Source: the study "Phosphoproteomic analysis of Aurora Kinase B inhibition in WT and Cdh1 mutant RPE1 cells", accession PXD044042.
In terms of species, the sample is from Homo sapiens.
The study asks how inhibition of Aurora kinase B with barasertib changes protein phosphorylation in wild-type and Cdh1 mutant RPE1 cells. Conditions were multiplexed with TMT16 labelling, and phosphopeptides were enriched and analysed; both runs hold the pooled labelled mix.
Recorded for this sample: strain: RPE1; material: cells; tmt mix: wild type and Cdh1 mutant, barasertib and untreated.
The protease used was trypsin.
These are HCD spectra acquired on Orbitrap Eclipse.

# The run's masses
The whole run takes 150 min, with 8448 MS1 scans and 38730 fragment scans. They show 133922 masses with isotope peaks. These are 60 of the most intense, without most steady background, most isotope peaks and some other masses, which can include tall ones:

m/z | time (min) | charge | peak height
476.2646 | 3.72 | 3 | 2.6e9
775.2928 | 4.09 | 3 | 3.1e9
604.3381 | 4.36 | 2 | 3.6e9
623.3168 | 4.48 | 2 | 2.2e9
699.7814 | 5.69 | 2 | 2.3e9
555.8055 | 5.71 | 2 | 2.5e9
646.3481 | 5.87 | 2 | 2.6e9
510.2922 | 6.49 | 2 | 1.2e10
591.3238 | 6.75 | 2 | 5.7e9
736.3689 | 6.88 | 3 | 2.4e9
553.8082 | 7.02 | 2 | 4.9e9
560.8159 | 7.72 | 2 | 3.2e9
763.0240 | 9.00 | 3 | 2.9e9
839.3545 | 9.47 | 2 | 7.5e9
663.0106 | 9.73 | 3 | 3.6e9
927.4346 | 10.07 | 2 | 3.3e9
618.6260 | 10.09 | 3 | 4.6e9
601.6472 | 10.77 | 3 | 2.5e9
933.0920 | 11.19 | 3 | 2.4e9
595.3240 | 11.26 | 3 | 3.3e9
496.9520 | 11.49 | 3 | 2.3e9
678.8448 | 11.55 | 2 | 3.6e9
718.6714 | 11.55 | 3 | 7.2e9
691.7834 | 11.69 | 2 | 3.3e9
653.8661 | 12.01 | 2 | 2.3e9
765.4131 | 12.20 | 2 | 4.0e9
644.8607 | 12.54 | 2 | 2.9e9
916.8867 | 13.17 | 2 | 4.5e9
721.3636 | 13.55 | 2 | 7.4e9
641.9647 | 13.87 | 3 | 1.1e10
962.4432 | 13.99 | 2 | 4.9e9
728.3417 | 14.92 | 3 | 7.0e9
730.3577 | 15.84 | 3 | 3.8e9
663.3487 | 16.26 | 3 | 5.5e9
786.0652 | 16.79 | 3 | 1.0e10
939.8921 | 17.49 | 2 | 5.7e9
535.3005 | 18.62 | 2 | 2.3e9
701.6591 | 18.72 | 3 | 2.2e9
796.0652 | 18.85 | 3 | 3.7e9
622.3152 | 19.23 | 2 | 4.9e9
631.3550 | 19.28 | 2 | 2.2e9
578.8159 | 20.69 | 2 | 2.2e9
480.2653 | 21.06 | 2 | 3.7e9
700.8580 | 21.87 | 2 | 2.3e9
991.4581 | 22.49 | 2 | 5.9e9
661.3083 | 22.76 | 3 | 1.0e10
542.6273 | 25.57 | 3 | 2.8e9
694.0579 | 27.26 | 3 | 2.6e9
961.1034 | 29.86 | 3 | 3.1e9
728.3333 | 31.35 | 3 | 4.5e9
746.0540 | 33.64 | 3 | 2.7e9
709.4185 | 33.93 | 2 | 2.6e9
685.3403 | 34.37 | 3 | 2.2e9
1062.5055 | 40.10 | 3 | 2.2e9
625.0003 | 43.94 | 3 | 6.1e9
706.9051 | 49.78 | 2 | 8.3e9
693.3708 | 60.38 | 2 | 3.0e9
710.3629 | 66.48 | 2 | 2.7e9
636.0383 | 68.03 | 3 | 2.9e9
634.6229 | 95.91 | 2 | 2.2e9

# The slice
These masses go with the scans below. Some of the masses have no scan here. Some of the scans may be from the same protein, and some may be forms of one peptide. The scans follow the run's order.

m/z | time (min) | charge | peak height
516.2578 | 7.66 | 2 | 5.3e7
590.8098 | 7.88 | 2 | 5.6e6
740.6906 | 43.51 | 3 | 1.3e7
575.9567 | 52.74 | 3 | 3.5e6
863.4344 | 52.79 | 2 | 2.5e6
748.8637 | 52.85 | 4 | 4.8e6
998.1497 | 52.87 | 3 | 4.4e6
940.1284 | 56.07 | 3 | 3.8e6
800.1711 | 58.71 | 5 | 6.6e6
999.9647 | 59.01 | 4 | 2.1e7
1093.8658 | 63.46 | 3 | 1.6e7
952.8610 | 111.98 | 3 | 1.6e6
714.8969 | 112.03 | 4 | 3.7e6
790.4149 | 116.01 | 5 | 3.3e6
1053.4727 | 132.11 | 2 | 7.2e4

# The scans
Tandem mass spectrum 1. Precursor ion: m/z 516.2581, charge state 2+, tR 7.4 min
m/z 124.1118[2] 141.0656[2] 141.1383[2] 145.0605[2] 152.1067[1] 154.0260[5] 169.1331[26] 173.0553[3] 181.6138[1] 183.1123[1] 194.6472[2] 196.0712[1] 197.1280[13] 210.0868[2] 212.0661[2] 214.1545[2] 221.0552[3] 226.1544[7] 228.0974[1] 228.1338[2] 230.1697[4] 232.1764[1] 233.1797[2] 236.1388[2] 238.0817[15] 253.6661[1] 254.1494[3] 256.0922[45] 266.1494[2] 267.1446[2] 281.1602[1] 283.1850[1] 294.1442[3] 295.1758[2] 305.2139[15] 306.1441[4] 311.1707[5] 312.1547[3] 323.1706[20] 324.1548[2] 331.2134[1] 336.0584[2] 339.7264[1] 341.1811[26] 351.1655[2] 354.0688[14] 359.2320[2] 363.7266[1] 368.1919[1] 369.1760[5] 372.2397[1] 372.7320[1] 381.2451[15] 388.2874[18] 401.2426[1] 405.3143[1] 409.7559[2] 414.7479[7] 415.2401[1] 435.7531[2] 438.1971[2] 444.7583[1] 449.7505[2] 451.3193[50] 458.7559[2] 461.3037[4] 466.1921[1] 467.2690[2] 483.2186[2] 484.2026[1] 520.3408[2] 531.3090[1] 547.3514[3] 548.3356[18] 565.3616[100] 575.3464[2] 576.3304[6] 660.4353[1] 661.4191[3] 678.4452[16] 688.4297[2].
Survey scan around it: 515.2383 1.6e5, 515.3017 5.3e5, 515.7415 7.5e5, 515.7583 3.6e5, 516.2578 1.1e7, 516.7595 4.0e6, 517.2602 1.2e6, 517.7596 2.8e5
Peptide: not identified

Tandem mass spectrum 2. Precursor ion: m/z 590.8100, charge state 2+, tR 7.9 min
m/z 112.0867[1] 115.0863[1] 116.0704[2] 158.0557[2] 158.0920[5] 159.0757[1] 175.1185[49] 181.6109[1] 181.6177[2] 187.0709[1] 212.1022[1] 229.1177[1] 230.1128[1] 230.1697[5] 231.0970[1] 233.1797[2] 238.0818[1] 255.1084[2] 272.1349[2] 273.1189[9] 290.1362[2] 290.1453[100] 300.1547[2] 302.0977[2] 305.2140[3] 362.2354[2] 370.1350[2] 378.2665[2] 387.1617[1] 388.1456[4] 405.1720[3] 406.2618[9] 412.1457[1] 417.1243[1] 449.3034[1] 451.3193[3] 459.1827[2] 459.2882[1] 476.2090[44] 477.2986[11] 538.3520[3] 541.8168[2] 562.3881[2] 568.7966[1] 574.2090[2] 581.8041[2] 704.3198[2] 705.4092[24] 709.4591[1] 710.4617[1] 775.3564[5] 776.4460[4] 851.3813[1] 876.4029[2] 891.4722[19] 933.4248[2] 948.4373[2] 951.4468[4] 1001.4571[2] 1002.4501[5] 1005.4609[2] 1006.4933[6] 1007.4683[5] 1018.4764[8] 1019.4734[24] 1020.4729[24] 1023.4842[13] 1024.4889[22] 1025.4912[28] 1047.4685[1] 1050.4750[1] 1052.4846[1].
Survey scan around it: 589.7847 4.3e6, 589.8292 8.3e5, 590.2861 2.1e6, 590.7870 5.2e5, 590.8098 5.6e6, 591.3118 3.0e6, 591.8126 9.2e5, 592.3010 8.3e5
Peptide: (+304.21)-TALDADDR
How sure: 99%
Source protein: Reticulon-3 (RTN3, O95197)
Annotated peaks: 112.0867 [imm R-NH3], 158.0920 [y1-NH3], 159.0757 [int DA-CO], 175.1185 [y1], 187.0709 [int DA], 229.1177 [int LD], 272.1349 [y2-H2O], 273.1189 [y2-NH3], 290.1453 [y2], 300.1547 [int ALD], 302.0977 [int DAD], 305.2140 [whole tag], 378.2665 [a1], 387.1617 [y3-H2O], 388.1456 [y3-NH3], 405.1720 [y3], 406.2618 [b1], 417.1243 [int DADD], 449.3034 [a2], 459.1827 [y4-NH3], 459.2882 [b2-H2O], 476.2090 [y4], 477.2986 [b2], 562.3881 [a3], 574.2090 [y5-NH3], 581.8041 [parent-H2O^2], 704.3198 [y6], 705.4092 [b4], 775.3564 [y7], 776.4460 [b5], 891.4722 [b6], 1006.4933 [b7]

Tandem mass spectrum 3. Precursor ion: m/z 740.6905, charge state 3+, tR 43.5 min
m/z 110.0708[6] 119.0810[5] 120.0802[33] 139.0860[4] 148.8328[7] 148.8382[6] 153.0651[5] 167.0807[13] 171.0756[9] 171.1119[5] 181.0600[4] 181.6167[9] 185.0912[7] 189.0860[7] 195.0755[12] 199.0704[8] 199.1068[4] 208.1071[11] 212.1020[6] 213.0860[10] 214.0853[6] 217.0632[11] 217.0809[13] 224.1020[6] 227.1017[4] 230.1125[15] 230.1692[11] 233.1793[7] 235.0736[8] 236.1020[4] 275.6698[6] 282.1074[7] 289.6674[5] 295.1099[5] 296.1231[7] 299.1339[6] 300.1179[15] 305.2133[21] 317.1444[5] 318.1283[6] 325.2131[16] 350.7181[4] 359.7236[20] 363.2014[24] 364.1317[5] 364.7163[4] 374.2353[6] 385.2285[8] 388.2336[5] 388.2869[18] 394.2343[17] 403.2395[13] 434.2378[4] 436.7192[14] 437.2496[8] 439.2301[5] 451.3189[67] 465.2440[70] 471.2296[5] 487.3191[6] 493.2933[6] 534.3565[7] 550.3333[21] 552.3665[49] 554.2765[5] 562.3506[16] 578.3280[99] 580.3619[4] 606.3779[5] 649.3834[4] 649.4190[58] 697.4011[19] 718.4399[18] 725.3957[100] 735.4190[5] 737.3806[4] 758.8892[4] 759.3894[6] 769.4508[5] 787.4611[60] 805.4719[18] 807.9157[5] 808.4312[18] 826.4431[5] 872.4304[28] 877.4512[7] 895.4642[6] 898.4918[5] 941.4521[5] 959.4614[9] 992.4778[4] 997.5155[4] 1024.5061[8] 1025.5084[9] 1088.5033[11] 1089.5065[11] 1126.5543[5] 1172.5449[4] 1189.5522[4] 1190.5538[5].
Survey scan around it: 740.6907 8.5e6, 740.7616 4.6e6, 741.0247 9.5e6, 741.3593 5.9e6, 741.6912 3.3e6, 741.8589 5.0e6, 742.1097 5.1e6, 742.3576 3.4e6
Peptide: (+304.21)-C(+57.02)IFM(+15.99)SETQSS(+79.97)PTK(+304.21)
How sure: 98%
Source protein: E3 SUMO-protein ligase PIAS2 (PIAS2, O75928)
Annotated peaks: 120.0802 [imm F], 171.1119 [int PT-CO], 189.0860 [int SE-CO], 199.0704 [int SE-H2O], 199.1068 [int PT], 212.1020 [int TQ-H2O], 217.0632 [int M(+15.99)S-H2O], 217.0809 [int SE], 230.1125 [int TQ], 235.0736 [int M(+15.99)S], 295.1099 [int FM(+15.99)], 299.1339 [int TQS-H2O], 300.1179 [int SET-H2O], 305.2133 [whole tag], 317.1444 [int TQS], 318.1283 [int SET], 325.2131 [y3^2], 359.7236 [y4-H3PO4^2], 403.2395 [y5-H3PO4^2], 437.2496 [a1], 451.3189 [y1], 465.2440 [b1], 534.3565 [y2-H2O], 550.3333 [a2], 552.3665 [y2], 578.3280 [b2], 649.4190 [y3], 697.4011 [a3], 718.4399 [y4-H3PO4], 725.3957 [b3], 805.4719 [y5-H3PO4], 808.4312 [b4-CH4SO], 872.4304 [b4], 895.4642 [b5-CH4SO], 941.4521 [b5-H2O], 959.4614 [b5], 1024.5061 [b6-CH4SO], 1025.5084 [b6-CH4SO iso1], 1088.5033 [b6], 1089.5065 [b6 iso1], 1189.5522 [b7], 1190.5538 [b7 iso1]

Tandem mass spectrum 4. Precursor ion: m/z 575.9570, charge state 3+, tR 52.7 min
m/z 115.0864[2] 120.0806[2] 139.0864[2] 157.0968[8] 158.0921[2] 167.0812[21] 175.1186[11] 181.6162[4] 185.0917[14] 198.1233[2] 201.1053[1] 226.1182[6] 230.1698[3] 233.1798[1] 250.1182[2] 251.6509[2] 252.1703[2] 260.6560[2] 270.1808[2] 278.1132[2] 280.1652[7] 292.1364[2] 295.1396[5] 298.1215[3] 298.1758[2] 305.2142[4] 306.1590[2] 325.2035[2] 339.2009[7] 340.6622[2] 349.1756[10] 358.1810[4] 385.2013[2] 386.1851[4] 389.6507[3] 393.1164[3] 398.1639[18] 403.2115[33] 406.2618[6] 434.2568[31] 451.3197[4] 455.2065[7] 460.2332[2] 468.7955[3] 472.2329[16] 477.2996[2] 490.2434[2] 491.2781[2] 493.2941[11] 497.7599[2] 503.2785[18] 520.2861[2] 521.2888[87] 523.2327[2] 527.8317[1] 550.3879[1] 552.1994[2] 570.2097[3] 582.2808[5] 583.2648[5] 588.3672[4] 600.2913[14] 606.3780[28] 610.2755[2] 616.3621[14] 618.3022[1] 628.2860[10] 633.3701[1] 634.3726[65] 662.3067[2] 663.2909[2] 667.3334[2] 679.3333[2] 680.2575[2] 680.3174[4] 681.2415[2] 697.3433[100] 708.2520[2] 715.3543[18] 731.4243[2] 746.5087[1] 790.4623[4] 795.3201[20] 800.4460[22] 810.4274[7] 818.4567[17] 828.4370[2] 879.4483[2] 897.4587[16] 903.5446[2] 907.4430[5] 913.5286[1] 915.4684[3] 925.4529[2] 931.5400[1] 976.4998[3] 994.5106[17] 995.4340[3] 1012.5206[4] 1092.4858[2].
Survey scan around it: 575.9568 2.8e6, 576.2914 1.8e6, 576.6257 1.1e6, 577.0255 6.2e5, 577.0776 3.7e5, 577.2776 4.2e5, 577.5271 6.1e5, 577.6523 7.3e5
Peptide: (+304.21)-ESIPSLPQS(+79.97)PMR
How sure: 99%
Source protein: Histone-lysine N-methyltransferase 2C (KMT2C, Q8NEZ4)
Annotated peaks: 157.0968 [int PS-CO], 158.0921 [y1-NH3], 167.0812 [int PS-H2O], 175.1186 [y1], 185.0917 [int PS], 198.1233 [int PQ-CO], 226.1182 [int PQ], 280.1652 [int SIP-H2O], 298.1758 [int SIP], 305.2142 [whole tag], 306.1590 [y2], 339.2009 [int LPQ], 349.1756 [y6-H3PO4^2], 385.2013 [y3-H2O], 386.1851 [y3-NH3], 389.6507 [y6-NH3^2], 393.1164 [int PQS(+79.97)], 398.1639 [y6^2], 403.2115 [y3], 406.2618 [a1], 434.2568 [b1], 472.2329 [y4-H3PO4], 493.2941 [a2], 497.7599 [y9-H3PO4^2], 503.2785 [b2-H2O], 521.2888 [b2], 552.1994 [y4-H2O], 570.2097 [y4], 600.2913 [y5-H3PO4], 606.3780 [a3], 616.3621 [b3-H2O], 634.3726 [b3], 680.2575 [y5-H2O], 681.2415 [y5-NH3], 697.3433 [y6-H3PO4], 731.4243 [b4], 790.4623 [a5], 795.3201 [y6], 800.4460 [b5-H2O], 810.4274 [y7-H3PO4], 818.4567 [b5], 897.4587 [y8-H3PO4], 903.5446 [a6], 913.5286 [b6-H2O], 931.5400 [b6], 994.5106 [y9-H3PO4], 995.4340 [y8], 1092.4858 [y9]

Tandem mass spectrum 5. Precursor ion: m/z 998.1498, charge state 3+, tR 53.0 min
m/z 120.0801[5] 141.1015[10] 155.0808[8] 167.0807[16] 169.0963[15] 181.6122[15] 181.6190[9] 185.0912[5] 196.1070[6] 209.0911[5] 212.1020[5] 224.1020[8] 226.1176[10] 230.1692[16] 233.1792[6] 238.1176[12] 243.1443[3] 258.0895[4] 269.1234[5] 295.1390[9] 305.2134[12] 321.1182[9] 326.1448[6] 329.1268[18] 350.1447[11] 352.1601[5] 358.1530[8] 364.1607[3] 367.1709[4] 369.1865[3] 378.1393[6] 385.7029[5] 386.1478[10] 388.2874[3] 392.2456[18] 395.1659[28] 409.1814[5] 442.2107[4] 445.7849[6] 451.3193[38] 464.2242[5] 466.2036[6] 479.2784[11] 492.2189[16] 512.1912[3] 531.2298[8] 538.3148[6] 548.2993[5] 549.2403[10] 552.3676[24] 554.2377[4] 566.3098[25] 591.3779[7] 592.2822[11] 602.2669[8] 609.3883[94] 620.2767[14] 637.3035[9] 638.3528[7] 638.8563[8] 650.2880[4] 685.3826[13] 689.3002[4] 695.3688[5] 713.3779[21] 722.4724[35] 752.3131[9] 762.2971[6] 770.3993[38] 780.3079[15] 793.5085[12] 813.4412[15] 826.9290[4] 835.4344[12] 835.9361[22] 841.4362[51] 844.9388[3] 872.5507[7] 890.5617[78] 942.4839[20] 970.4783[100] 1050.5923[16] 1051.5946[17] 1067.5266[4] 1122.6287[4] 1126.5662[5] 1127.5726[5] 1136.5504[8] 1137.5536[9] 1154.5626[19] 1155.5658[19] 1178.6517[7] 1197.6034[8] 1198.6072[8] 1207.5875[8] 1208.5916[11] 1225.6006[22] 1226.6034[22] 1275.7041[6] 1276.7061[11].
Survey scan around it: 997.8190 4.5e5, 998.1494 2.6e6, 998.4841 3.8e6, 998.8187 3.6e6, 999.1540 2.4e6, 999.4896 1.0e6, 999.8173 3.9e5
Peptide: (+304.21)-SSSFGAEPSAPGGGGS(+79.97)PGAC(+57.02)PALGTK(+304.21)
How sure: 99%
Source protein: Reticulon-3 (RTN3, O95197)
Annotated peaks: 120.0801 [imm F], 141.1015 [int AP-CO], 155.0808 [int PG], 167.0807 [int PS-H2O], 169.0963 [int AP], 185.0912 [int PS], 212.1020 [int PGG], 226.1176 [int APG], 258.0895 [int C(+57.02)P], 269.1234 [int PGGG], 305.2134 [whole tag], 326.1448 [int PGGGG], 329.1268 [int AC(+57.02)P], 386.1478 [int PGAC(+57.02)], 392.2456 [b1], 442.2107 [int C(+57.02)PAL], 445.7849 [y6^2], 451.3193 [y1], 479.2784 [b2], 538.3148 [a3], 548.2993 [b3-H2O], 552.3676 [y2], 554.2377 [int PGAC(+57.02)PA], 566.3098 [b3], 591.3779 [y3-H2O], 609.3883 [y3], 638.3528 [y10^2], 638.8563 [y10^2 iso1], 685.3826 [a4], 695.3688 [b4-H2O], 713.3779 [b4], 722.4724 [y4], 770.3993 [b5], 793.5085 [y5], 813.4412 [a6], 835.4344 [y16-H3PO4^2], 835.9361 [y16-H3PO4^2 iso1], 841.4362 [b6], 872.5507 [y6-H2O], 890.5617 [y6], 942.4839 [a7], 970.4783 [b7], 1050.5923 [y7], 1051.5946 [y7 iso1], 1067.5266 [b8], 1126.5662 [a9], 1127.5726 [a9 iso1], 1136.5504 [b9-H2O], 1137.5536 [b9-H2O iso1], 1154.5626 [b9], 1155.5658 [b9 iso1], 1178.6517 [y9], 1197.6034 [a10], 1198.6072 [a10 iso1], 1207.5875 [b10-H2O], 1208.5916 [y24-H3PO4^2], 1225.6006 [b10], 1226.6034 [b10 iso1], 1275.7041 [y10]

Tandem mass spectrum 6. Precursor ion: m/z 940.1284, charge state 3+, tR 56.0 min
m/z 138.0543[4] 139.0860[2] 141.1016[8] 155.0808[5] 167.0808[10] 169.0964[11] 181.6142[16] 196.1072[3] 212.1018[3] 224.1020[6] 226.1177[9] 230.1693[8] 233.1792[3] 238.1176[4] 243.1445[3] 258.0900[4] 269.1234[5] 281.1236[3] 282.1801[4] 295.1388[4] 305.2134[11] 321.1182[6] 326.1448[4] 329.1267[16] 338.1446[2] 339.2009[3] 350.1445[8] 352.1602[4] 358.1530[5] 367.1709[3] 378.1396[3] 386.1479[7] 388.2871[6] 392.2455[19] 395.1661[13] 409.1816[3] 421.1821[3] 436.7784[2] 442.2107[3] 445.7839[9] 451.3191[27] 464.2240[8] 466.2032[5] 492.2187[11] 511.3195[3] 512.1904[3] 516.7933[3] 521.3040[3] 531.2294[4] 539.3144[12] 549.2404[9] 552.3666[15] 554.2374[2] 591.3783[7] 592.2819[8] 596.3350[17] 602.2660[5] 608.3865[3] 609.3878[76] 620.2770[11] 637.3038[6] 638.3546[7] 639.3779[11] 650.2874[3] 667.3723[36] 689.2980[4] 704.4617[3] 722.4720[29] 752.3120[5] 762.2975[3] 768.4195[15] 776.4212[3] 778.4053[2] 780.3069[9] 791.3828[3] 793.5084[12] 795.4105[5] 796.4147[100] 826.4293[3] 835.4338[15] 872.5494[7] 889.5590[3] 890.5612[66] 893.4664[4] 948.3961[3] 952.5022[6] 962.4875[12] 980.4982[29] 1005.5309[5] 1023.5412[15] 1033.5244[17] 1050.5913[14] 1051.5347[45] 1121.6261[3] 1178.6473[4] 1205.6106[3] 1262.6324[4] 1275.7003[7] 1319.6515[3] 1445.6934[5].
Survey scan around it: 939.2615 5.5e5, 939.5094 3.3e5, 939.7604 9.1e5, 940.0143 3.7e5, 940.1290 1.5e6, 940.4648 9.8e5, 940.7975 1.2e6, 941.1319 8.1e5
Compared with scan 5, this peptide measures about 174.06 Da lighter. The peaks in common include scan 5's y4, y5, y6, y6^2, y7, y9, y10 and y10^2. Moved by the same mass: scan 5's b4 to 539.3144 (b2 here), b5 to 596.3350 (b3 here), b6 to 667.3723 (b4 here), b7 to 796.4147 (b5 here), b8 to 893.4664 (b6 here).
Peptide: (+304.21)-SFGAEPSAPGGGGS(+79.97)PGAC(+57.02)PALGTK(+304.21)
How sure: 99%
Source protein: Reticulon-3 (RTN3, O95197)
Annotated peaks: 141.1016 [int AP-CO], 155.0808 [int PG], 169.0964 [int AP], 212.1018 [int PGG], 226.1177 [int APG], 258.0900 [int C(+57.02)P], 269.1234 [int PGGG], 282.1801 [int PAL], 305.2134 [whole tag], 326.1448 [int PGGGG], 329.1267 [int AC(+57.02)P], 339.2009 [int PALG], 386.1479 [int PGAC(+57.02)], 392.2455 [b1], 436.7784 [y6-H2O^2], 442.2107 [int C(+57.02)PAL], 445.7839 [y6^2], 451.3191 [y1], 511.3195 [a2], 516.7933 [y7-H2O^2], 521.3040 [b2-H2O], 539.3144 [b2], 552.3666 [y2], 554.2374 [int PGAC(+57.02)PA], 591.3783 [y3-H2O], 596.3350 [b3], 609.3878 [y3], 638.3546 [y10^2], 639.3779 [a4], 667.3723 [b4], 704.4617 [y4-H2O], 722.4720 [y4], 768.4195 [a5], 778.4053 [b5-H2O], 793.5084 [y5], 796.4147 [b5], 835.4338 [y16-H3PO4^2], 872.5494 [y6-H2O], 890.5612 [y6], 893.4664 [b6], 952.5022 [a7], 962.4875 [b7-H2O], 980.4982 [b7], 1023.5412 [a8], 1033.5244 [b8-H2O], 1050.5913 [y7], 1051.5347 [b8], 1121.6261 [y8], 1178.6473 [y9], 1205.6106 [b10], 1262.6324 [b11], 1275.7003 [y10], 1319.6515 [b12], 1445.6934 [b14-H3PO4]

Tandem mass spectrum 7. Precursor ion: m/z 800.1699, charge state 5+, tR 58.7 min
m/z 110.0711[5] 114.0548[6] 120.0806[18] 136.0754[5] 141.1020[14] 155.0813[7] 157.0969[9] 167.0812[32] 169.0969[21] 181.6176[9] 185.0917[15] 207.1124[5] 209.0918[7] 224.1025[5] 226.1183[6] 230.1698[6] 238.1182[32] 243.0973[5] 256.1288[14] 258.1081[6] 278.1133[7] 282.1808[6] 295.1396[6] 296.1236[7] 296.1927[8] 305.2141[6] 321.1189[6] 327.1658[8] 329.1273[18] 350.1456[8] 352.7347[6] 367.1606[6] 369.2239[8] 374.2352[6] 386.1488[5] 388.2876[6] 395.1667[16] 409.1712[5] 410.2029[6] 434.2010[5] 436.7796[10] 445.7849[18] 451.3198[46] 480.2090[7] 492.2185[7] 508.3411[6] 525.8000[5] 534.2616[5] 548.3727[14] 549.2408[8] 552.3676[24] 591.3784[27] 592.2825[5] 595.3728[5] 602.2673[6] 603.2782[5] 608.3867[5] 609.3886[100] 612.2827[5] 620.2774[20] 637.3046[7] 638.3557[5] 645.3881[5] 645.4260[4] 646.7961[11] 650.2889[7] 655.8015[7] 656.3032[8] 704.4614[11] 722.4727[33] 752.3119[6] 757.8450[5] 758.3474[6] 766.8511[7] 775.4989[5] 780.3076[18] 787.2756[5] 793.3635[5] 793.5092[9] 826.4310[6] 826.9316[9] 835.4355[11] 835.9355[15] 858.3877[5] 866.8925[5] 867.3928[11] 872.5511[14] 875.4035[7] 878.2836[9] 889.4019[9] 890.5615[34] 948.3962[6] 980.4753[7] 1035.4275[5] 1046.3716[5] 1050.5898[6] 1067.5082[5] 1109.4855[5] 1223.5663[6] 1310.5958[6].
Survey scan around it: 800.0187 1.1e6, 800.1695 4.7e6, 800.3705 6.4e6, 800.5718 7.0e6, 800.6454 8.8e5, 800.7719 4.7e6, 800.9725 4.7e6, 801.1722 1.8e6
Compared with scan 5, this peptide measures about 1004.39 Da heavier. Recurring here: scan 5's y2, y3, y4, y5, y6, y6^2, y7 and y10^2.
Peptide: (+42.01)-AEPSAATQSHSISSSSFGAEPSAPGGGGS(+79.97)PGAC(+57.02)PALGTK(+304.21)
How sure: 60%
Other possibilities: (+42.01)-AEPSAATQSHSIS(+79.97)SSSFGAEPSAPGGGGSPGAC(+57.02)PALGTK(+304.21) (confidence 5%); (+42.01)-AEPSAATQSHSISS(+79.97)SSFGAEPSAPGGGGSPGAC(+57.02)PALGTK(+304.21) (confidence 5%); (+42.01)-AEPSAATQSHSISSSSFGAEPS(+79.97)APGGGGSPGAC(+57.02)PALGTK(+304.21) (confidence 5%)
Source protein: Reticulon-3 (RTN3, O95197), if the peptide is right
Annotated peaks under the best match: 110.0711 [imm H], 114.0548 [b1], 120.0806 [imm F], 141.1020 [int AP-CO], 155.0813 [int PG], 157.0969 [int PS-CO], 167.0812 [int PS-H2O], 169.0969 [int AP], 185.0917 [int PS], 226.1183 [int APG], 238.1182 [int PSA-H2O], 243.0973 [b2], 256.1288 [int PSA], 258.1081 [int GAE], 282.1808 [int PAL], 296.1927 [y3-H2O^2], 305.2141 [whole tag], 327.1658 [int PSAA], 329.1273 [int AC(+57.02)P], 352.7347 [y4-H2O^2], 386.1488 [int PGAC(+57.02)], 409.1712 [b4-H2O], 410.2029 [int PSAPG], 436.7796 [y6-H2O^2], 445.7849 [y6^2], 451.3198 [y1], 480.2090 [b5-H2O], 525.8000 [y7^2], 552.3676 [y2], 591.3784 [y3-H2O], 603.2782 [b12-NH3^2], 609.3886 [y3], 638.3557 [y10^2], 646.7961 [b13-NH3^2], 704.4614 [y4-H2O], 722.4727 [y4], 775.4989 [y5-H2O], 793.5092 [y5], 835.4355 [y16-H3PO4^2], 835.9355 [y16-H3PO4^2 iso1], 872.5511 [y6-H2O], 890.5615 [y6], 1050.5898 [y7], 1067.5082 [y20-H2O^2], 1109.4855 [b11]

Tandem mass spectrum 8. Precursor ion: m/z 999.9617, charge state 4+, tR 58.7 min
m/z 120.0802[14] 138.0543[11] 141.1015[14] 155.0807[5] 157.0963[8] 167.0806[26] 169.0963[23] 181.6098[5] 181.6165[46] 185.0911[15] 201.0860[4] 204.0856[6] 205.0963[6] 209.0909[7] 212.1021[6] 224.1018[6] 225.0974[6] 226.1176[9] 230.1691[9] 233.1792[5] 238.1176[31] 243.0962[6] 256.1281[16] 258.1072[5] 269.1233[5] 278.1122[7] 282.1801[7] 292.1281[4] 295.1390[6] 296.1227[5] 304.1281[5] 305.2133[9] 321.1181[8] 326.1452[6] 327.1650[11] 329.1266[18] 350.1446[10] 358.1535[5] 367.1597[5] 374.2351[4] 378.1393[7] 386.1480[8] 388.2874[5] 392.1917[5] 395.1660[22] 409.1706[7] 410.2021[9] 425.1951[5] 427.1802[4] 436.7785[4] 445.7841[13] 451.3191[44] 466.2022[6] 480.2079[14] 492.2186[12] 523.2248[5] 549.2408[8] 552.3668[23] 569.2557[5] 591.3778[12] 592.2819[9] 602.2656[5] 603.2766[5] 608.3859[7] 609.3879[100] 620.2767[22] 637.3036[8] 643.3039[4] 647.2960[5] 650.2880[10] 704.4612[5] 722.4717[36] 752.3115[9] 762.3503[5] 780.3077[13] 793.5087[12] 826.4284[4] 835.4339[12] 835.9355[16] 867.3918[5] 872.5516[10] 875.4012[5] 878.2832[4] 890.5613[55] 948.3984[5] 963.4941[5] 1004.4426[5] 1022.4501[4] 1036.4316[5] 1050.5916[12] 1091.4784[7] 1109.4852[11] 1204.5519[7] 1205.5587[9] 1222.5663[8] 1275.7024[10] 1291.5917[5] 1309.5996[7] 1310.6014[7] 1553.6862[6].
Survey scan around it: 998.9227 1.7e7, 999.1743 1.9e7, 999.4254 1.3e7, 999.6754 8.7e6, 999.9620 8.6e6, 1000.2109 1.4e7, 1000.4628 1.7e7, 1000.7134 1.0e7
Compared with scan 5, this peptide measures about 1004.39 Da heavier. Recurring here: scan 5's y2, y3, y4, y5, y6, y6^2, y7 and y10.
Peptide: (+42.01)-AEPSAATQSHSISSSSFGAEPSAPGGGGS(+79.97)PGAC(+57.02)PALGTK(+304.21)
How sure: 65%
Other possibilities: (+42.01)-AEPSAATQSHSISSS(+79.97)SFGAEPSAPGGGGSPGAC(+57.02)PALGTK(+304.21) (confidence 5%); (+42.01)-AEPSAATQSHSISSSS(+79.97)FGAEPSAPGGGGSPGAC(+57.02)PALGTK(+304.21) (confidence 5%); (+42.01)-AEPSAATQSHSISSSSFGAEPS(+79.97)APGGGGSPGAC(+57.02)PALGTK(+304.21) (confidence 5%)
Source protein: Reticulon-3 (RTN3, O95197)
Annotated peaks under the best match: 120.0802 [imm F], 141.1015 [int AP-CO], 155.0807 [int PG], 157.0963 [int PS-CO], 167.0806 [int PS-H2O], 169.0963 [int AP], 185.0911 [int PS], 201.0860 [int AE], 205.0963 [int FG], 212.1021 [int PGG], 225.0974 [int SH], 226.1176 [int APG], 238.1176 [int PSA-H2O], 243.0962 [b2], 256.1281 [int PSA], 258.1072 [int GAE], 269.1233 [int PGGG], 282.1801 [int PAL], 292.1281 [int SFG], 305.2133 [whole tag], 326.1452 [int PGGGG], 327.1650 [int PSAA], 329.1266 [int AC(+57.02)P], 386.1480 [int PGAC(+57.02)], 409.1706 [b4-H2O], 410.2021 [int PSAPG], 427.1802 [b4], 436.7785 [y6-H2O^2], 445.7841 [y6^2], 451.3191 [y1], 480.2079 [b5-H2O], 552.3668 [y2], 569.2557 [b6], 591.3778 [y3-H2O], 603.2766 [b12-NH3^2], 609.3879 [y3], 704.4612 [y4-H2O], 722.4717 [y4], 793.5087 [y5], 835.4339 [y16-H3PO4^2], 835.9355 [y16-H3PO4^2 iso1], 872.5516 [y6-H2O], 890.5613 [y6], 1004.4426 [b10-H2O], 1022.4501 [b10], 1050.5916 [y7], 1091.4784 [b11-H2O], 1109.4852 [b11], 1204.5519 [b12-H2O], 1205.5587 [b12-H2O iso1], 1222.5663 [b12], 1275.7024 [y10], 1291.5917 [b13-H2O], 1309.5996 [b13], 1310.6014 [b13 iso1]

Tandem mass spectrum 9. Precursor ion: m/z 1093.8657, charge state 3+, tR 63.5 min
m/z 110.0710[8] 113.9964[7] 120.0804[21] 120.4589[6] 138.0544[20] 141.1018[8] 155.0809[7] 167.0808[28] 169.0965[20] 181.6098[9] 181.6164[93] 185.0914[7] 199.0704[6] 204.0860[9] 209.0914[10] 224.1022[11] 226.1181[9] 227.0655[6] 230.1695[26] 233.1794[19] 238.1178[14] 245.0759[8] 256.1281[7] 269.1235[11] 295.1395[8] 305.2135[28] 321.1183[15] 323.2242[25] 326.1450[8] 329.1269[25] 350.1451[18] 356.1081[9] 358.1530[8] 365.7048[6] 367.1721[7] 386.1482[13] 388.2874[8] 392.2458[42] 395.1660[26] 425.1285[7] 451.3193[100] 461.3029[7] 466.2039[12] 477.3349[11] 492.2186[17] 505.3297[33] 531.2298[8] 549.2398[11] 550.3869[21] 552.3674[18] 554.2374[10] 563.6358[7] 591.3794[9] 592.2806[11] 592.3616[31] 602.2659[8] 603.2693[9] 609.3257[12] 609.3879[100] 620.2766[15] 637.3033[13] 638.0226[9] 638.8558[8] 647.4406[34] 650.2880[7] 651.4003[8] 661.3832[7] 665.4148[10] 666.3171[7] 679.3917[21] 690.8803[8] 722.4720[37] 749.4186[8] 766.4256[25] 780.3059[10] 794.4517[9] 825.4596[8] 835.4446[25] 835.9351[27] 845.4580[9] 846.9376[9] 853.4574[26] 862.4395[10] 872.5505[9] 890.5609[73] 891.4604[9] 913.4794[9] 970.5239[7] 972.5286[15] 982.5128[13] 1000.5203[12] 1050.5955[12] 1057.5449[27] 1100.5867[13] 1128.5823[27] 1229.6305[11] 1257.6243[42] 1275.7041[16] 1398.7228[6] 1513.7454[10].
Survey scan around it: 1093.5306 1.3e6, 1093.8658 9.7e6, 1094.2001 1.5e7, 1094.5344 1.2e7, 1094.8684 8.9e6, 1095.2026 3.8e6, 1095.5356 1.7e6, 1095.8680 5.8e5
Compared with scan 5, the neutral mass is about 287.15 Da heavier. Shared peaks include that scan's b1, y1, y2, y3, y4, y6, y7 and y10. Shifted by that mass: that scan's b2 to 766.4256 (b5 here), b3 to 853.4574 (b6 here), b4 to 1000.5203 (b7 here), b5 to 1057.5449 (b8 here), b6 to 1128.5823 (b9 here).
Peptide: (+304.21)-SISSSSFGAEPS(+79.97)APGGGGSPGAC(+57.02)PALGTK(+304.21)
How sure: 60%
Other possibilities: (+304.21)-SISSSSFGAEPSAPGGGGS(+79.97)PGAC(+57.02)PALGTK(+304.21) (confidence 40%)
Source protein: Reticulon-3 (RTN3, O95197)
Annotated peaks under the best match: 120.0804 [imm F], 141.1018 [int AP-CO], 155.0809 [int PG], 167.0808 [int SP-H2O], 169.0965 [int AP], 185.0914 [int SP], 226.1181 [int APG], 269.1235 [int PGGG], 305.2135 [whole tag], 326.1450 [int PGGGG], 329.1269 [int AC(+57.02)P], 386.1482 [int PGAC(+57.02)], 392.2458 [b1], 451.3193 [y1], 477.3349 [a2], 505.3297 [b2], 552.3674 [y2], 554.2374 [int PGAC(+57.02)PA], 591.3794 [y3-H2O], 592.3616 [b3], 609.3879 [y3], 651.4003 [a4], 661.3832 [b4-H2O], 679.3917 [b4], 722.4720 [y4], 766.4256 [b5], 825.4596 [a6], 835.4446 [b6-H2O], 853.4574 [b6], 872.5505 [y6-H2O], 890.5609 [y6], 972.5286 [a7], 982.5128 [b7-H2O], 1000.5203 [b7], 1050.5955 [y7], 1057.5449 [b8], 1100.5867 [a9], 1128.5823 [b9], 1229.6305 [a10], 1257.6243 [b10], 1275.7041 [y10]

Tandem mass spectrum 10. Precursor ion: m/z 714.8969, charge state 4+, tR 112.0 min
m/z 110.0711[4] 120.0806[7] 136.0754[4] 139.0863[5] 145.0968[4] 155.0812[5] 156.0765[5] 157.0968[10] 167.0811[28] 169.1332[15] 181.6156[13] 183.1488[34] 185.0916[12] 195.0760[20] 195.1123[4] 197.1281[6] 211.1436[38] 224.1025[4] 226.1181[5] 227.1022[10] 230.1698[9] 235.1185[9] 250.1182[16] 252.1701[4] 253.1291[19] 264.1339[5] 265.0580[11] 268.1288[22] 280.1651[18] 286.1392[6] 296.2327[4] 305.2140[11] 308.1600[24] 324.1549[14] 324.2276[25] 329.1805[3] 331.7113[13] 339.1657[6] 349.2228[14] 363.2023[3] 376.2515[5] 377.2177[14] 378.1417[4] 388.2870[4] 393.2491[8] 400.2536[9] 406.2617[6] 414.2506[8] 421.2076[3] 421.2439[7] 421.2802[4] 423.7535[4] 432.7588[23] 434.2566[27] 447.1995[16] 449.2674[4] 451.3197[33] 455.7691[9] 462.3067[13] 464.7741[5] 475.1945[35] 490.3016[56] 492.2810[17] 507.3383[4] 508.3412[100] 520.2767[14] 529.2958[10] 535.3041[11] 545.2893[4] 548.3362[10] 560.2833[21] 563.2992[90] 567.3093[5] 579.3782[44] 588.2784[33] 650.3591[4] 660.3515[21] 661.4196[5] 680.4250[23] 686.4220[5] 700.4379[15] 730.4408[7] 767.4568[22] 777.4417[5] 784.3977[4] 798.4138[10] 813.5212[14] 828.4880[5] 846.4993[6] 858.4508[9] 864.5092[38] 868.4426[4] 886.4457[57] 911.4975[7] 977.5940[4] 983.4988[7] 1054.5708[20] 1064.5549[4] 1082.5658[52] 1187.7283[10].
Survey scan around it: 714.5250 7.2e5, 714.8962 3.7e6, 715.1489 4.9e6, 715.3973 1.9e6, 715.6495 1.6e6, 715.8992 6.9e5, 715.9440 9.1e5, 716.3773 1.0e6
Peptide: (+304.21)-EEPPEPVPS(+79.97)PIIPILPSTAGK(+304.21)
How sure: 99%
Source protein: Histone-lysine N-methyltransferase 2C (KMT2C, Q8NEZ4)
Annotated peaks: 157.0968 [int PS-CO], 167.0811 [int PS-H2O], 169.1332 [int PV-CO], 183.1488 [int PI-CO], 185.0916 [int PS], 195.1123 [int PP], 197.1281 [int PV], 211.1436 [int PI], 227.1022 [int EP], 265.0580 [int PS(+79.97)], 268.1288 [int PST-H2O], 286.1392 [int PST], 305.2140 [whole tag], 324.1549 [int EPP], 324.2276 [int PII], 331.7113 [y4-H2O^2], 378.1417 [int S(+79.97)PI], 406.2617 [a1], 421.2076 [int PPEP], 421.2802 [int PIIP], 423.7535 [y6-H2O^2], 432.7588 [y6^2], 434.2566 [b1], 451.3197 [y1], 475.1945 [int PS(+79.97)PI], 508.3412 [y2], 520.2767 [int PPEPV], 535.3041 [a2], 545.2893 [b2-H2O], 563.2992 [b2], 579.3782 [y3], 588.2784 [int PS(+79.97)PII], 660.3515 [b3], 680.4250 [y4], 767.4568 [y5], 846.4993 [y6-H2O], 858.4508 [a5], 864.5092 [y6], 868.4426 [b5-H2O], 886.4457 [b5], 977.5940 [y7], 983.4988 [b6], 1054.5708 [a7], 1064.5549 [b7-H2O], 1082.5658 [b7], 1187.7283 [y9]

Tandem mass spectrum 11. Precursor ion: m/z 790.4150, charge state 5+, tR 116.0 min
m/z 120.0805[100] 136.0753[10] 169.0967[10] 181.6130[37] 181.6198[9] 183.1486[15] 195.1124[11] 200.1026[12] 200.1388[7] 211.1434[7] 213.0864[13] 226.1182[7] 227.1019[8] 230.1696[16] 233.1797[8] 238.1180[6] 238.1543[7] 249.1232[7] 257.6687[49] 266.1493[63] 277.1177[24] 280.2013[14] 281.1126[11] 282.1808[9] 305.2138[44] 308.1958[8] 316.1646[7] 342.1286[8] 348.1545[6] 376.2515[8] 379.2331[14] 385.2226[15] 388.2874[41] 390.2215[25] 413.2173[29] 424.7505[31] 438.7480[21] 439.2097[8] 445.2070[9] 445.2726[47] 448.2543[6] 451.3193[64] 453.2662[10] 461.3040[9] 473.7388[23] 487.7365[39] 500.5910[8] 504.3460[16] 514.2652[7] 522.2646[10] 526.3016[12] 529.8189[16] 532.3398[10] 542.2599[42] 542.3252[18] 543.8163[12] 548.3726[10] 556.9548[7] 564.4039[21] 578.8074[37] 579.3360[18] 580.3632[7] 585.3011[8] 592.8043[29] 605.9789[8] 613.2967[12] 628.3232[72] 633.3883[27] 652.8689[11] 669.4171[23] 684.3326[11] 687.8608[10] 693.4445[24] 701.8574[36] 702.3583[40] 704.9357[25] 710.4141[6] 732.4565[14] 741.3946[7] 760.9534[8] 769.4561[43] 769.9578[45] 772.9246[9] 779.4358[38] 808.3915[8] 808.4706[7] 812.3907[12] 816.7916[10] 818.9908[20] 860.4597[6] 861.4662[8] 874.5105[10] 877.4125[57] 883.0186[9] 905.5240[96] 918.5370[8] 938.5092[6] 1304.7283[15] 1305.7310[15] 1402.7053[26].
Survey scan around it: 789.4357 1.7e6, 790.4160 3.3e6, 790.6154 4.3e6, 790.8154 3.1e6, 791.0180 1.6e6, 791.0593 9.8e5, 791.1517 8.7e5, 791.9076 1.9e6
Peptide: (+304.21)-AS(+79.97)PPAS(+79.97)PPIAFPPAFEAAQVEAK(+304.21)PDELK(+304.21)
How sure: 99%
Source protein: Histone-lysine N-methyltransferase 2C (KMT2C, Q8NEZ4)
Annotated peaks: 120.0805 [imm F], 266.1493 [int PPA], 282.1808 [int PIA], 305.2138 [whole tag], 308.1958 [int PPI], 316.1646 [int AFP], 342.1286 [int PDE], 348.1545 [int AFE], 376.2515 [b1], 379.2331 [int PPIA], 413.2173 [int AFPP], 445.2070 [int PAFE], 445.2726 [b2-H3PO4], 451.3193 [y1], 453.2662 [y5^2], 526.3016 [int PPIAF], 542.2599 [int PPAFE], 542.3252 [b3-H3PO4], 564.4039 [y2], 613.2967 [int PPAFEA], 633.3883 [int EAK(+304.21)], 669.4171 [y6^2], 693.4445 [y3], 704.9357 [y7^2], 710.4141 [b5-H3PO4], 732.4565 [int VEAK(+304.21)], 769.4561 [y8^2], 769.9578 [y8^2 iso1], 808.3915 [b5], 808.4706 [y4], 816.7916 [y17^3], 818.9908 [y9^2], 874.5105 [y10-NH3^2], 877.4125 [b6-H3PO4], 883.0186 [y10^2], 905.5240 [y5], 918.5370 [y11^2], 1402.7053 [b11-H3PO4]

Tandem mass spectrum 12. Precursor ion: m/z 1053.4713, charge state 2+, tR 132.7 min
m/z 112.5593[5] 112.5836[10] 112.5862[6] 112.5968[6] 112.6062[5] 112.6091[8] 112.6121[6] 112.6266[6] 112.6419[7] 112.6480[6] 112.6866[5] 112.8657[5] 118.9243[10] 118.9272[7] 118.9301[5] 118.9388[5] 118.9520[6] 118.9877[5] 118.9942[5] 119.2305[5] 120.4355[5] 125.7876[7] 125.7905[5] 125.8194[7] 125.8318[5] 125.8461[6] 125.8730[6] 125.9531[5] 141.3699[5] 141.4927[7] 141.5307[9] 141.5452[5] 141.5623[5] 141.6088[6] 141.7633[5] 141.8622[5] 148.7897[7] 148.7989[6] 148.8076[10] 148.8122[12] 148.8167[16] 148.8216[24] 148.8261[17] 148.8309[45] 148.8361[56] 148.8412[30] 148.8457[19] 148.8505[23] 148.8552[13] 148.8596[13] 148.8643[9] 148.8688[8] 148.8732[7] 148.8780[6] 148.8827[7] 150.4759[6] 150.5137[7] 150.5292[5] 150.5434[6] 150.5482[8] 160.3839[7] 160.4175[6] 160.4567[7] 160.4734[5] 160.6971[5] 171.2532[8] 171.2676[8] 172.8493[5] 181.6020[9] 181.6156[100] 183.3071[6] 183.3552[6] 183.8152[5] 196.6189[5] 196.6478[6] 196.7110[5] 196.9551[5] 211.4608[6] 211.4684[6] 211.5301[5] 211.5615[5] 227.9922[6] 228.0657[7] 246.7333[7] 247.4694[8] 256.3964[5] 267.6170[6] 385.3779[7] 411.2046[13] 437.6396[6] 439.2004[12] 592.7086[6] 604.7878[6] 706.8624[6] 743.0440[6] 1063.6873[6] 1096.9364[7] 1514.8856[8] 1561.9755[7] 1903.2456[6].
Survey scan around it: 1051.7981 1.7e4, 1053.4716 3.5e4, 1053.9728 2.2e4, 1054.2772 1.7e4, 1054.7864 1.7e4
Peptide: none found

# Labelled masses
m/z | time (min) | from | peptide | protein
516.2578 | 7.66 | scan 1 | unknown | -
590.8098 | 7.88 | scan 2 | (+304.21)-TALDADDR | RTN3
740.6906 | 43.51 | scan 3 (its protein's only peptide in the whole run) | (+304.21)-C(+57.02)IFM(+15.99)SETQSS(+79.97)PTK(+304.21) | PIAS2 (rests on one peptide)
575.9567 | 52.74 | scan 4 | (+304.21)-ESIPSLPQS(+79.97)PMR | KMT2C
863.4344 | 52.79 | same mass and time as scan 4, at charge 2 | (+304.21)-ESIPSLPQS(+79.97)PMR | KMT2C
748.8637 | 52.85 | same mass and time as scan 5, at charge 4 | (+304.21)-SSSFGAEPSAPGGGGS(+79.97)PGAC(+57.02)PALGTK(+304.21) | RTN3
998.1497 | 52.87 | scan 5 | (+304.21)-SSSFGAEPSAPGGGGS(+79.97)PGAC(+57.02)PALGTK(+304.21) | RTN3
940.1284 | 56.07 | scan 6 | (+304.21)-SFGAEPSAPGGGGS(+79.97)PGAC(+57.02)PALGTK(+304.21) | RTN3
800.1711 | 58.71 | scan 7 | (+42.01)-AEPSAATQSHSISSSSFGAEPSAPGGGGS(+79.97)PGAC(+57.02)PALGTK(+304.21) (uncertain) | RTN3, if the peptide is right
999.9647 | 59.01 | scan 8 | (+42.01)-AEPSAATQSHSISSSSFGAEPSAPGGGGS(+79.97)PGAC(+57.02)PALGTK(+304.21) (site uncertain) | RTN3
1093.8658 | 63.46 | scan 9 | (+304.21)-SISSSSFGAEPS(+79.97)APGGGGSPGAC(+57.02)PALGTK(+304.21) (site uncertain) | RTN3
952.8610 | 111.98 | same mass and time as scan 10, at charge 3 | (+304.21)-EEPPEPVPS(+79.97)PIIPILPSTAGK(+304.21) | KMT2C
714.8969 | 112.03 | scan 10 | (+304.21)-EEPPEPVPS(+79.97)PIIPILPSTAGK(+304.21) | KMT2C
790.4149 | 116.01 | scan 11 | (+304.21)-AS(+79.97)PPAS(+79.97)PPIAFPPAFEAAQVEAK(+304.21)PDELK(+304.21) | KMT2C
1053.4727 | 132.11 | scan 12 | unknown | -

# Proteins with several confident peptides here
- Scans 2, 5, 6, 8 and 9: 5 peptides of Reticulon-3 (RTN3, O95197). These scans cover residues 2-40 and 197-204 of its 1032 residues. Scan 7 may belong here too.
- Scans 4, 10 and 11: 3 peptides of Histone-lysine N-methyltransferase 2C (KMT2C, Q8NEZ4). These scans cover residues 4026-4046, 4259-4270 and 4299-4326 of its 4911 residues.